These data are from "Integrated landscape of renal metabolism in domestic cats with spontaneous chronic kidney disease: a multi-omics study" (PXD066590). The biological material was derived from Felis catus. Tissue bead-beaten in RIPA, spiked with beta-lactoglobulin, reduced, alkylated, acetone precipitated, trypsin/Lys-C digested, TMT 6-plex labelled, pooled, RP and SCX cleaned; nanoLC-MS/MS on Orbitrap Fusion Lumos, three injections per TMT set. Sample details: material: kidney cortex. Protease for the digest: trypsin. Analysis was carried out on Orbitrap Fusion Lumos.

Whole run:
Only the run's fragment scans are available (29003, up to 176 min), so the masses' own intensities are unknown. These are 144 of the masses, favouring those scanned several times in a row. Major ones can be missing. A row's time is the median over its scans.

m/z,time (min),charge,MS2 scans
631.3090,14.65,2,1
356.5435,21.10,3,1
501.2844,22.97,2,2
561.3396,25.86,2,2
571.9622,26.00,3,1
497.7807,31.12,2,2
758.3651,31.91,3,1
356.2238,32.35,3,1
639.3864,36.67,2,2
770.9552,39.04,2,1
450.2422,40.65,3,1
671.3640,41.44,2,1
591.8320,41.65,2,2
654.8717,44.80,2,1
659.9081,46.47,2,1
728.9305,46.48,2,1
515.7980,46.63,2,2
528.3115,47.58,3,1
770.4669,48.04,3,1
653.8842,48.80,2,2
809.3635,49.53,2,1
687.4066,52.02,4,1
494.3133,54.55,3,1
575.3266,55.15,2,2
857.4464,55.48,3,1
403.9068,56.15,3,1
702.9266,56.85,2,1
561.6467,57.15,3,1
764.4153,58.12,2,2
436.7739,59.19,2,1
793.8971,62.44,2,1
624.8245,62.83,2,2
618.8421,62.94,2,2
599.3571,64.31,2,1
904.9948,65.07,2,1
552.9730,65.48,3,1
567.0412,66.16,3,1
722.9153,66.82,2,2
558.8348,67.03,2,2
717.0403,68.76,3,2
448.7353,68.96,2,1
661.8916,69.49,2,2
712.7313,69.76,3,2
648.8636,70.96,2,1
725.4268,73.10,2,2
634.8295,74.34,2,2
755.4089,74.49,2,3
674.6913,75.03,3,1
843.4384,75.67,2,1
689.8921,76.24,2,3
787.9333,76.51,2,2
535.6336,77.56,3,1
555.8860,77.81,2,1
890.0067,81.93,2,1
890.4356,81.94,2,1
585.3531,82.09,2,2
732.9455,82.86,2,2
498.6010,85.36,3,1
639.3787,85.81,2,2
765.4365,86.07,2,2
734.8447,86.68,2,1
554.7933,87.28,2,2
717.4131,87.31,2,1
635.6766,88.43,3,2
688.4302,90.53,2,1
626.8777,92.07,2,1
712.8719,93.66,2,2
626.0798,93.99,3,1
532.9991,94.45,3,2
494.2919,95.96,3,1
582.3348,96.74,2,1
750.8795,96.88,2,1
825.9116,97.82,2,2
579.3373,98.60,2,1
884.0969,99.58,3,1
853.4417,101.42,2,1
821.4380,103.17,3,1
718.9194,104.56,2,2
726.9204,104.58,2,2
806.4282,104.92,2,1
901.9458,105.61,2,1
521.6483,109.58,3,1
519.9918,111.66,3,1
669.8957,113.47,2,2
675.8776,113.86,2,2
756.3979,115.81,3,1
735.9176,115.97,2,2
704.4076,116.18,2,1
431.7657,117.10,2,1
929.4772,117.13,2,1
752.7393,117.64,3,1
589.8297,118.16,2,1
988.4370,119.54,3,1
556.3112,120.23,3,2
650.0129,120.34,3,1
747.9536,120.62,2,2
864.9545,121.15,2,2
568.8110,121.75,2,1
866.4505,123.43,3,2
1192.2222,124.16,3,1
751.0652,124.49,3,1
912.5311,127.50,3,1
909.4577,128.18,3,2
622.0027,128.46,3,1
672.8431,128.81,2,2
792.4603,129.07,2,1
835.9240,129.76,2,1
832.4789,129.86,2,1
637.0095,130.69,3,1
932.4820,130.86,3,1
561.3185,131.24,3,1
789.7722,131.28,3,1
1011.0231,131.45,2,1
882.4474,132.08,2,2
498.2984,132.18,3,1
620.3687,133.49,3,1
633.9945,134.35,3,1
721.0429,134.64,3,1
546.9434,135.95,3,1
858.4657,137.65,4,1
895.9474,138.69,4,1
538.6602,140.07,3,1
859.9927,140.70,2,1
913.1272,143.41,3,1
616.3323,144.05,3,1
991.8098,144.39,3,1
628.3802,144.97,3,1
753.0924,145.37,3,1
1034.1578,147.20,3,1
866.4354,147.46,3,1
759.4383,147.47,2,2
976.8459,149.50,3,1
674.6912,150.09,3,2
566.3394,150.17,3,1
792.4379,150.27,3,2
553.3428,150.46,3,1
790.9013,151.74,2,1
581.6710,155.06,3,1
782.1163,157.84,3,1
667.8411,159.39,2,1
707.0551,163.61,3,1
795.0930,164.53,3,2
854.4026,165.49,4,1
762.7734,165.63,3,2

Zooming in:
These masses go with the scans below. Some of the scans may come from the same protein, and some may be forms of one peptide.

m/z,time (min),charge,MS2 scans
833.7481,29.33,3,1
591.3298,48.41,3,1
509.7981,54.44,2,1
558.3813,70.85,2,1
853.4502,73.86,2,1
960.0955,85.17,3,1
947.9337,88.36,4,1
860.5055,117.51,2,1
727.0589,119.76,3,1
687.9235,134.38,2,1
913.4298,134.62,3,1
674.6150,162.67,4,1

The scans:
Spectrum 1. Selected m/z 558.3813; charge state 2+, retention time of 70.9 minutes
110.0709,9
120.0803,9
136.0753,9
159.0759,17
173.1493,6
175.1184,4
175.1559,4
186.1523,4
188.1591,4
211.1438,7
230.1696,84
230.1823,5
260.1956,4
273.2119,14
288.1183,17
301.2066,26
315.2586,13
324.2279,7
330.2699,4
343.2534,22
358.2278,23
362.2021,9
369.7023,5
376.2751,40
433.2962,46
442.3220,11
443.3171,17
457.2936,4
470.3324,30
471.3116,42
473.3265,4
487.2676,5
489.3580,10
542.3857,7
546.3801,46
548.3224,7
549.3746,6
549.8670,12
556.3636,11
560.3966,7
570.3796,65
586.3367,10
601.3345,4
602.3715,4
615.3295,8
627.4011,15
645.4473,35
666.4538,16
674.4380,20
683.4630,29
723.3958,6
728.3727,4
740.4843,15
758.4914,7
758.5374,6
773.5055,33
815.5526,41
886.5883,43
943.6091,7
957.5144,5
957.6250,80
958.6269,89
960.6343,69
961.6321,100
Peptide: [TMT6plex]-AGLVIGK[TMT6plex] [very likely]
Protein: K Homology domain-containing protein (KHSRP, A0ABI8ASL3)
Explained peaks:
376.2751 → y1
433.2962 → y2
546.3801 → y3
645.4473 → y4
758.5374 → y5
815.5526 → y6
301.2066 → b1
358.2278 → b2
471.3116 → b3
570.3796 → b4
683.4630 → b5
740.4843 → b6
273.2119 → a1
443.3171 → a3
542.3857 → a4
549.3746 → p-H2O(2+)
549.8670 → p-NH3(2+)
230.1696 → tag ion

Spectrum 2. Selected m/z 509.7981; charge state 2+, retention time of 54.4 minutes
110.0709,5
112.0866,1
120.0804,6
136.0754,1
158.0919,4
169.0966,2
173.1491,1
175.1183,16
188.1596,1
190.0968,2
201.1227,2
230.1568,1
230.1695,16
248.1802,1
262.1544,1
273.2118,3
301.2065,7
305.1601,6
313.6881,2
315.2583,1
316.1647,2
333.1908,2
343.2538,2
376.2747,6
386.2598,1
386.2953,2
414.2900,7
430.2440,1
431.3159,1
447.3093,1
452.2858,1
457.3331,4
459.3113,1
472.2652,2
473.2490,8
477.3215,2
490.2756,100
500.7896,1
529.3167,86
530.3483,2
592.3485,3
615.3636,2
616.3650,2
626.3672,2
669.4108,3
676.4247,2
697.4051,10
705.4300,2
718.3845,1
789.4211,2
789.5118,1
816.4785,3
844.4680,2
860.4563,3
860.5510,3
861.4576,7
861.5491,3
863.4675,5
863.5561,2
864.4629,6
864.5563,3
Peptide: [TMT6plex]-ALDPAFR [near certain]
Protein: Laminin subunit beta 1 (LAMB1, A0ABI7X5Y1)
Explained peaks:
175.1183 → y1
490.2756 → y4
718.3845 → y6
301.2065 → b1
414.2900 → b2
529.3167 → b3
626.3672 → b4
697.4051 → b5
844.4680 → b6
158.0919 → y1-NH3
305.1601 → y2-NH3
472.2652 → y4-H2O
473.2490 → y4-NH3
273.2118 → a1
386.2953 → a2
669.4108 → a5
816.4785 → a6
500.7896 → p-H2O(2+)
169.0966 → int PA
316.1647 → int PAF
112.0866 → imm(R-NH3)
120.0804 → imm(F)
230.1695 → tag ion

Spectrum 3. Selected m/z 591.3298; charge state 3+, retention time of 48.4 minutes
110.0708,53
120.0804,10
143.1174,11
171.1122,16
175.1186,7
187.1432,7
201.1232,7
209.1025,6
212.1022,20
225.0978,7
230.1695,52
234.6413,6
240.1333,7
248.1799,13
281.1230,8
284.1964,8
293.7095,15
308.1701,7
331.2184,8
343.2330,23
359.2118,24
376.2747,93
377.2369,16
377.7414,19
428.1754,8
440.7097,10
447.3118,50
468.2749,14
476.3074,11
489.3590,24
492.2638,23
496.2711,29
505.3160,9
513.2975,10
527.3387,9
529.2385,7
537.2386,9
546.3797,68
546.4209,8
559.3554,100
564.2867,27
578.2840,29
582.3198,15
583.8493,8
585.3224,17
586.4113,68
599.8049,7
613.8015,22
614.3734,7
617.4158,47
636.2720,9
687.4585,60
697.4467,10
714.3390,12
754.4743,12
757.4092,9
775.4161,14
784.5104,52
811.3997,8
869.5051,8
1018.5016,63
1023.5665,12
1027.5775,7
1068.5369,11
Peptide: [TMT6plex]-FVDPSQDHAVAK[TMT6plex] [near certain]
Protein: Afadin, adherens junction formation factor (AFDN, A0ABI7ZVJ4)
Explained peaks:
376.2747 → y1
447.3118 → y2
546.3797 → y3
617.4158 → y4
754.4743 → y5
377.7414 → y5(2+)
869.5051 → y6
377.2369 → b1
476.3074 → b2
775.4161 → b5
1018.5016 → b7
578.2840 → b8(2+)
613.8015 → b9(2+)
582.3198 → y9-H2O(2+)
757.4092 → b5-H2O
585.3224 → p-H2O(3+)
143.1174 → int AV-CO
171.1122 → int AV
209.1025 → int HA
308.1701 → int HAV
428.1754 → int DPSQ
636.2720 → int PSQDHA
110.0708 → imm(H)
120.0804 → imm(F)
230.1695 → tag ion

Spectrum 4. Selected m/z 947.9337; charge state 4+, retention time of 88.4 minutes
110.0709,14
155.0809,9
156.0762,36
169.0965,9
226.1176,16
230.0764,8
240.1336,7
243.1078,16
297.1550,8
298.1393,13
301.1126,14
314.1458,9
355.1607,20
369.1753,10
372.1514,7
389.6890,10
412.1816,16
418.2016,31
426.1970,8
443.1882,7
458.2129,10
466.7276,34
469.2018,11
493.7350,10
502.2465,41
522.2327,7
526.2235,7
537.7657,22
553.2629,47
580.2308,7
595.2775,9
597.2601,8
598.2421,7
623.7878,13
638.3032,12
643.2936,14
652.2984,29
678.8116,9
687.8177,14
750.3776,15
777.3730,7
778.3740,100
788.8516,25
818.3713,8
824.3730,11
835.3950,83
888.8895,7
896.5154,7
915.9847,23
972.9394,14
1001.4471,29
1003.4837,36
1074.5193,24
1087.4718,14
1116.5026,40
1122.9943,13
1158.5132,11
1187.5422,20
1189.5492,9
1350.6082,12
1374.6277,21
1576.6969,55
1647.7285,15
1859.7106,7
Peptide: [TMT6plex]-YC[Carbamidomethyl]PQGPAADGGAVAAGDGPAEAPEYAPYRQEEASH [near certain]
Protein: Calponin (CNN2, A0ABI8A900)
Explained peaks:
156.0762 → y1
243.1078 → y2
314.1458 → y3
443.1882 → y4
1116.5026 → y9
1187.5422 → y10
1350.6082 → y11
1576.6969 → y13
788.8516 → y13(2+)
1647.7285 → y14
824.3730 → y14(2+)
888.8895 → y15(2+)
972.9394 → y17(2+)
1001.4471 → y18(2+)
1087.4718 → y20(2+)
1122.9943 → y21(2+)
1158.5132 → y22(2+)
553.2629 → b2
778.3740 → b4
835.3950 → b5
1003.4837 → b7
1074.5193 → b8
1189.5492 → b9
1374.6277 → b12
818.3713 → b5-NH3
750.3776 → a4
155.0809 → int GP
169.0965 → int PA
226.1176 → int PQ
230.0764 → int DGG
240.1336 → int PAA
297.1550 → int GPAA
298.1393 → int PAE
301.1126 → int ADGG
355.1607 → int PAAD
369.1753 → int PAEA
412.1816 → int PAADG
469.2018 → int PAADGG
110.0709 → imm(H)

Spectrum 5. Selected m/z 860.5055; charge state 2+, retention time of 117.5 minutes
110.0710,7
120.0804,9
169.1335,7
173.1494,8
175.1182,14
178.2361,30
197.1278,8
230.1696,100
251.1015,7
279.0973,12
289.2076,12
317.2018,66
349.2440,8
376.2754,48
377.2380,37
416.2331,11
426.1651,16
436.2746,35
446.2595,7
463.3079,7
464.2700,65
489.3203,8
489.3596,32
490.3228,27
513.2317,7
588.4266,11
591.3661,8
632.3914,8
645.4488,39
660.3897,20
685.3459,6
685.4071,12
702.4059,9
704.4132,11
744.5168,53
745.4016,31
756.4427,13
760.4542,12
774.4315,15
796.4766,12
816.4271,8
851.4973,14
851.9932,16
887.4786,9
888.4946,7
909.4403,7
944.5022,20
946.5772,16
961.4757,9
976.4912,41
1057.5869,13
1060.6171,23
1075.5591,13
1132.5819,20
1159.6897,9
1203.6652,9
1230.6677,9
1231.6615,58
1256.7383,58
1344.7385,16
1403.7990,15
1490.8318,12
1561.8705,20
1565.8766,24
Peptide: [TMT6plex]-SFPVNSDVGVLK[TMT6plex] [near certain]
Protein: Coatomer subunit delta (ARCN1, A0ABI8ACA0)
Explained peaks:
376.2754 → y1
489.3596 → y2
588.4266 → y3
645.4488 → y4
744.5168 → y5
946.5772 → y7
1060.6171 → y8
1159.6897 → y9
1256.7383 → y10
1403.7990 → y11
702.4059 → y11(2+)
317.2018 → b1
464.2700 → b2
660.3897 → b4
774.4315 → b5
976.4912 → b7
1075.5591 → b8
1132.5819 → b9
1344.7385 → b11
446.2595 → b2-H2O
289.2076 → a1
436.2746 → a2
632.3914 → a4
851.4973 → p-H2O(2+)
851.9932 → p-NH3(2+)
169.1335 → int PV-CO
197.1278 → int PV
513.2317 → int PVNSD
120.0804 → imm(F)
230.1696 → tag ion

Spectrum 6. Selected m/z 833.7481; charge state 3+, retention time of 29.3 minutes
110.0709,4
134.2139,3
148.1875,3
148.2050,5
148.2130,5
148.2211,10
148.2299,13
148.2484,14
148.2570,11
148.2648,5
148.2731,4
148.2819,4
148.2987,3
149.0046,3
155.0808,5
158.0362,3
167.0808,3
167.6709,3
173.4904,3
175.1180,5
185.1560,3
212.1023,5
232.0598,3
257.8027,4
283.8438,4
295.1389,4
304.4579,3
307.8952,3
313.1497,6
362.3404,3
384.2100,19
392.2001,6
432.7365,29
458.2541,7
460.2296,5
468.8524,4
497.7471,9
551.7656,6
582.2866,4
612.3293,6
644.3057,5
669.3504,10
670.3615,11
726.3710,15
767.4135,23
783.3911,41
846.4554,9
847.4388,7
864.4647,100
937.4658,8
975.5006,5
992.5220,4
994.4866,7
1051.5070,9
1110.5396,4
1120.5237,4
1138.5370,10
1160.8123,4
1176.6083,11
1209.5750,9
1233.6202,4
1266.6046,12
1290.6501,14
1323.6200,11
Peptide: [TMT6plex]-GGGGPGGGGPGGGSAGGPSQPPGGGGPGIR [near certain]
Protein: K Homology domain-containing protein (KHSRP, A0ABI8ASL3)
Explained peaks:
175.1180 → y1
670.3615 → y8
767.4135 → y9
384.2100 → y9(2+)
864.4647 → y10
432.7365 → y10(2+)
992.5220 → y11
1176.6083 → y13
1233.6202 → y14
1290.6501 → y15
458.2541 → b4
612.3293 → b6
669.3504 → b7
726.3710 → b8
783.3911 → b9
937.4658 → b11
994.4866 → b12
1051.5070 → b13
1138.5370 → b14
1209.5750 → b15
1266.6046 → b16
1323.6200 → b17
847.4388 → y10-NH3
975.5006 → y11-NH3
1120.5237 → b14-H2O
1110.5396 → a14
155.0808 → int GP
212.1023 → int GGP
295.1389 → int PSQ-H2O
313.1497 → int PSQ

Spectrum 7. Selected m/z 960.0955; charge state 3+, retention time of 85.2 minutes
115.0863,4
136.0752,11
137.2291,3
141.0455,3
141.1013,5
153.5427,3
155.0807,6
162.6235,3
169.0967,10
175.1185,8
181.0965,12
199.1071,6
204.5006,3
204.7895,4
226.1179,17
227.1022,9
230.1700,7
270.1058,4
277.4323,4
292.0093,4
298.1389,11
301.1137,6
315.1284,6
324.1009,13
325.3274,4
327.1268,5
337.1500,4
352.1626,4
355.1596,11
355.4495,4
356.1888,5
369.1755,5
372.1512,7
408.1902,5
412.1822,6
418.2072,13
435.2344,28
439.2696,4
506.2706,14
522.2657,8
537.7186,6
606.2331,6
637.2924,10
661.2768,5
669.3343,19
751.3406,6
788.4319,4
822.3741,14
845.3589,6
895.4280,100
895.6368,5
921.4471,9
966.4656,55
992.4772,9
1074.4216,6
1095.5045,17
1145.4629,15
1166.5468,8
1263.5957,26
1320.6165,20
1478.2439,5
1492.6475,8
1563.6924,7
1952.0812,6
Peptide: YC[Carbamidomethyl]PQGPAADGGAVAAGDGPAEAPEYAPYR [near certain]
Protein: Calponin (CNN2, A0ABI8A900)
Explained peaks:
175.1185 → y1
435.2344 → y3
506.2706 → y4
669.3343 → y5
895.4280 → y7
966.4656 → y8
1095.5045 → y9
1166.5468 → y10
1263.5957 → y11
1320.6165 → y12
1563.6924 → y15
324.1009 → b2
606.2331 → b5
845.3589 → b8
1074.4216 → b11
1145.4629 → b12
418.2072 → y3-NH3
141.1013 → int PA-CO
155.0807 → int GP
169.0967 → int PA
199.1071 → int PE-CO
226.1179 → int PQ
227.1022 → int PE
270.1058 → int DGP
298.1389 → int PAE
301.1137 → int ADGG
315.1284 → int AADG
327.1268 → int GDGP
355.1596 → int PAAD
369.1755 → int PAEA
412.1822 → int PAADG
522.2657 → int PQGPAA
136.0752 → imm(Y)

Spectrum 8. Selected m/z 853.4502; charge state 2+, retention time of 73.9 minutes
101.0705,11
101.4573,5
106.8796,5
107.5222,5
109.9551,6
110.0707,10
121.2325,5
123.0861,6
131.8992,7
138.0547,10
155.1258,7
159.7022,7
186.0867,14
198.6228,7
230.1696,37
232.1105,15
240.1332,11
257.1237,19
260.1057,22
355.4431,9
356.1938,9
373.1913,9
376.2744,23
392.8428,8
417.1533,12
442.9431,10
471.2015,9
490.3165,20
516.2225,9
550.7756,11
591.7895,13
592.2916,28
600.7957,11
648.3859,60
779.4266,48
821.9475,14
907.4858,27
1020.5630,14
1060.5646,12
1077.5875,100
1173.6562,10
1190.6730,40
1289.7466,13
Peptide: AGQC[Carbamidomethyl]VIGLQMGTNK[TMT6plex] [near certain]
Protein: Calponin (CNN2, A0ABI8A900)
Explained peaks:
376.2744 → y1
490.3165 → y2
648.3859 → y4
779.4266 → y5
907.4858 → y6
1020.5630 → y7
1077.5875 → y8
1190.6730 → y9
1289.7466 → y10
257.1237 → b3
417.1533 → b4
516.2225 → b5
1060.5646 → y8-NH3
1173.6562 → y9-NH3
101.0705 → a2
186.0867 → int GQ
232.1105 → int C[Carbamidomethyl]V-CO
260.1057 → int C[Carbamidomethyl]V
373.1913 → int C[Carbamidomethyl]VI
230.1696 → tag ion

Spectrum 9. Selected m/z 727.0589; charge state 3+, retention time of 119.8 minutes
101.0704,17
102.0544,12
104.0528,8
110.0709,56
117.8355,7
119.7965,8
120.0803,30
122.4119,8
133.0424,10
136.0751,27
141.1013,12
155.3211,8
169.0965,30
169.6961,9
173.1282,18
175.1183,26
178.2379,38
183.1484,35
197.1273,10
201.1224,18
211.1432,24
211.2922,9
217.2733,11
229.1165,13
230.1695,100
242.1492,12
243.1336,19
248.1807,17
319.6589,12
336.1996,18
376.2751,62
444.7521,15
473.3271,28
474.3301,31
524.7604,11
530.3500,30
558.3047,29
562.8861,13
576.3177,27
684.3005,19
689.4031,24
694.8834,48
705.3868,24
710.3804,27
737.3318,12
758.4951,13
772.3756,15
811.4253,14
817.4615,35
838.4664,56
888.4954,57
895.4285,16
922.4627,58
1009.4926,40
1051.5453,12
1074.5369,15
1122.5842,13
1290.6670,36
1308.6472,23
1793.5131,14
Peptide: [TMT6plex]-TASSLQAPALSPDSLYTAR isolated at M+1 [near certain]
Protein: Afadin, adherens junction formation factor (AFDN, A0ABI7ZVJ4)
Explained peaks:
175.1183 → y1
710.3804 → y6
922.4627 → y8
1009.4926 → y9
1122.5842 → y10
1290.6670 → y12
576.3177 → b4
689.4031 → b5
817.4615 → b6
888.4954 → b7
558.3047 → b4-H2O
101.0704 → imm(Q)
136.0751 → imm(Y)
230.1695 → tag ion

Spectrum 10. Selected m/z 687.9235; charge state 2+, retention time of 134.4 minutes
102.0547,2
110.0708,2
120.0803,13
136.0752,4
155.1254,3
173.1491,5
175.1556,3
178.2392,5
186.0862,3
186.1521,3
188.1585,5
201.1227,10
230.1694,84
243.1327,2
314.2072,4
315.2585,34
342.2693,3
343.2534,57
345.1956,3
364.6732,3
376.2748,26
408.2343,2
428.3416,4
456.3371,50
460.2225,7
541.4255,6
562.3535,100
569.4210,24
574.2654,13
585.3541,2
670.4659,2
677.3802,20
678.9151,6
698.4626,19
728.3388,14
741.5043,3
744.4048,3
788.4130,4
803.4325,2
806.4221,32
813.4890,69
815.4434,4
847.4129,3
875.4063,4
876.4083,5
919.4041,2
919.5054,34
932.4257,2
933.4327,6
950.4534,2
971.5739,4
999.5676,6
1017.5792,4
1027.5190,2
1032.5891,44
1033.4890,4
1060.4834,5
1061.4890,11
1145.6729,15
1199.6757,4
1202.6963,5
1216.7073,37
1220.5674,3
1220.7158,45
Peptide: [TMT6plex]-ILIEDWK[TMT6plex] [near certain]
Protein: Glucosidase 2 subunit beta (PRKCSH, A0ABI7ZR54)
Explained peaks:
376.2748 → y1
562.3535 → y2
677.3802 → y3
806.4221 → y4
919.5054 → y5
1032.5891 → y6
343.2534 → b1
456.3371 → b2
569.4210 → b3
698.4626 → b4
813.4890 → b5
999.5676 → b6
788.4130 → y4-H2O
315.2585 → a1
428.3416 → a2
541.4255 → a3
670.4659 → a4
971.5739 → a6
678.9151 → p-H2O(2+)
243.1327 → int IE
102.0547 → imm(E)
230.1694 → tag ion

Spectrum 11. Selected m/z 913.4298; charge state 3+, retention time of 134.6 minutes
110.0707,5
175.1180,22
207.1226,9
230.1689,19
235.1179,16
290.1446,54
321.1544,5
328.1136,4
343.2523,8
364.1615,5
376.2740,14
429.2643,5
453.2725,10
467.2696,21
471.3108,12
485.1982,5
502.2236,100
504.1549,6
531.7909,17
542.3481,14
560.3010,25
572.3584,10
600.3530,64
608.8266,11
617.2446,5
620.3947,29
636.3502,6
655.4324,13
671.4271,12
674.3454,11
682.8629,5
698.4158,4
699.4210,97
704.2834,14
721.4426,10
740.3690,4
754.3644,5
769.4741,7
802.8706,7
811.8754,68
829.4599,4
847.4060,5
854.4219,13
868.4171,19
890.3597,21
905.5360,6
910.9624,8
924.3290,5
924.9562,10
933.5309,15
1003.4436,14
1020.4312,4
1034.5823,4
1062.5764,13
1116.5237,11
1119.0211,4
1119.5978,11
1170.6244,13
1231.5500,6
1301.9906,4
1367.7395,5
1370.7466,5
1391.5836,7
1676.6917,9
Peptide: [TMT6plex]-LQEVPHEGPMC[Carbamidomethyl]DLLWSDPDDR [near certain]
Protein: Serine/threonine-protein phosphatase (PPP2CA, A0ABI7Y092)
Explained peaks:
175.1180 → y1
290.1446 → y2
502.2236 → y4
617.2446 → y5
704.2834 → y6
890.3597 → y7
1003.4436 → y8
1116.5237 → y9
1231.5500 → y10
1391.5836 → y11
1676.6917 → y14
1020.4312 → y17(2+)
343.2523 → b1
471.3108 → b2
600.3530 → b3
699.4210 → b4
933.5309 → b6
467.2696 → b6(2+)
1062.5764 → b7
531.7909 → b7(2+)
1119.5978 → b8
560.3010 → b8(2+)
608.8266 → b9(2+)
674.3454 → b10(2+)
754.3644 → b11(2+)
811.8754 → b12(2+)
868.4171 → b13(2+)
924.9562 → b14(2+)
1119.0211 → b17(2+)
485.1982 → y4-NH3
802.8706 → b12-H2O(2+)
572.3584 → a3
671.4271 → a4
905.5360 → a6
1034.5823 → a7
207.1226 → int PH-CO
235.1179 → int PH
328.1136 → int DPD
364.1615 → int PHE
504.1549 → int PMC[Carbamidomethyl]D
110.0707 → imm(H)
230.1689 → tag ion
Likely interfering peptide: [TMT6plex]-QALLNQTGDVTPEGTYVTPFK[TMT6plex], 3+, precursor 913.17. Ions: y1 376.2740, b2 429.2643, b3 542.3481, y3 620.3947, b4 655.4324, y4 721.4426, b5 769.4741, b9 1170.6244, y10 1367.7395, b11 1370.7466

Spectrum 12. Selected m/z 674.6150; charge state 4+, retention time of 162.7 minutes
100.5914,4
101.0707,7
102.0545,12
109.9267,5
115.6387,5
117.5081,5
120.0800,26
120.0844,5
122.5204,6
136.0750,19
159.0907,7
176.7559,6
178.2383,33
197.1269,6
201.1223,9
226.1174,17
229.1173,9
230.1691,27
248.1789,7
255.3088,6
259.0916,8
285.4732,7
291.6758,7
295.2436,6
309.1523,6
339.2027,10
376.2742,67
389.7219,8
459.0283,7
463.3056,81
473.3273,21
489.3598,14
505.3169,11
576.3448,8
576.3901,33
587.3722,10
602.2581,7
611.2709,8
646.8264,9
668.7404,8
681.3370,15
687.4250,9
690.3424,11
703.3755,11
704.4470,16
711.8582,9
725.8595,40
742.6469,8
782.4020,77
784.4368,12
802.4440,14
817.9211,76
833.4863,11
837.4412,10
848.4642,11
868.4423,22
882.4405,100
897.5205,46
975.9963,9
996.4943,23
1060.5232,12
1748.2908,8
Peptide: [TMT6plex]-AMDFDRDVLSALAEVEQLSK[TMT6plex] [near certain]
Protein: Laminin subunit beta 1 (LAMB1, A0ABI7X5Y1)
Explained peaks:
376.2742 → y1
463.3056 → y2
576.3901 → y3
704.4470 → y4
833.4863 → y5
646.8264 → b9(2+)
690.3424 → b10(2+)
725.8595 → b11(2+)
782.4020 → b12(2+)
817.9211 → b13(2+)
882.4405 → b14(2+)
996.4943 → b16(2+)
1060.5232 → b17(2+)
687.4250 → y4-NH3
681.3370 → b10-H2O(2+)
201.1223 → int LS
229.1173 → int EV
101.0707 → imm(Q)
102.0545 → imm(E)
120.0800 → imm(F)
230.1691 → tag ion

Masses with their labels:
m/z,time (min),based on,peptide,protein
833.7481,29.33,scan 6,[TMT6plex]-GGGGPGGGGPGGGSAGGPSQPPGGGGPGIR,KHSRP
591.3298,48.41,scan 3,[TMT6plex]-FVDPSQDHAVAK[TMT6plex],AFDN
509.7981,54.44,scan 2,[TMT6plex]-ALDPAFR,LAMB1
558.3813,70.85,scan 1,[TMT6plex]-AGLVIGK[TMT6plex],KHSRP
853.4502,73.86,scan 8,AGQC[Carbamidomethyl]VIGLQMGTNK[TMT6plex],CNN2
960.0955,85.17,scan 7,YC[Carbamidomethyl]PQGPAADGGAVAAGDGPAEAPEYAPYR,CNN2
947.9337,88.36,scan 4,[TMT6plex]-YC[Carbamidomethyl]PQGPAADGGAVAAGDGPAEAPEYAPYRQEEASH,CNN2
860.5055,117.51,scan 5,[TMT6plex]-SFPVNSDVGVLK[TMT6plex],ARCN1
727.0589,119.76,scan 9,[TMT6plex]-TASSLQAPALSPDSLYTAR isolated at M+1,AFDN
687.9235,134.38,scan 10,[TMT6plex]-ILIEDWK[TMT6plex],PRKCSH
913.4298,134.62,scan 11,[TMT6plex]-LQEVPHEGPMC[Carbamidomethyl]DLLWSDPDDR,PPP2CA
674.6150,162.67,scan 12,[TMT6plex]-AMDFDRDVLSALAEVEQLSK[TMT6plex],LAMB1

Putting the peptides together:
- Scans 1 and 6: 2 peptides of K Homology domain-containing protein (KHSRP, A0ABI8ASL3). These scans cover residues 44-73 and 248-254 of its 713 residues.
- Scans 2 and 12: 2 peptides of Laminin subunit beta 1 (LAMB1, A0ABI7X5Y1). These scans cover residues 209-215 and 1444-1463 of its 1786 residues.
- Scans 3 and 9: 2 peptides of Afadin, adherens junction formation factor (AFDN, A0ABI7ZVJ4). These scans cover residues 485-496 and 1686-1704 of its 1799 residues.
- Scans 4, 7 and 8: 3 peptides of Calponin (CNN2, A0ABI8A900). These scans cover residues 161-174 and 273-307 of its 307 residues.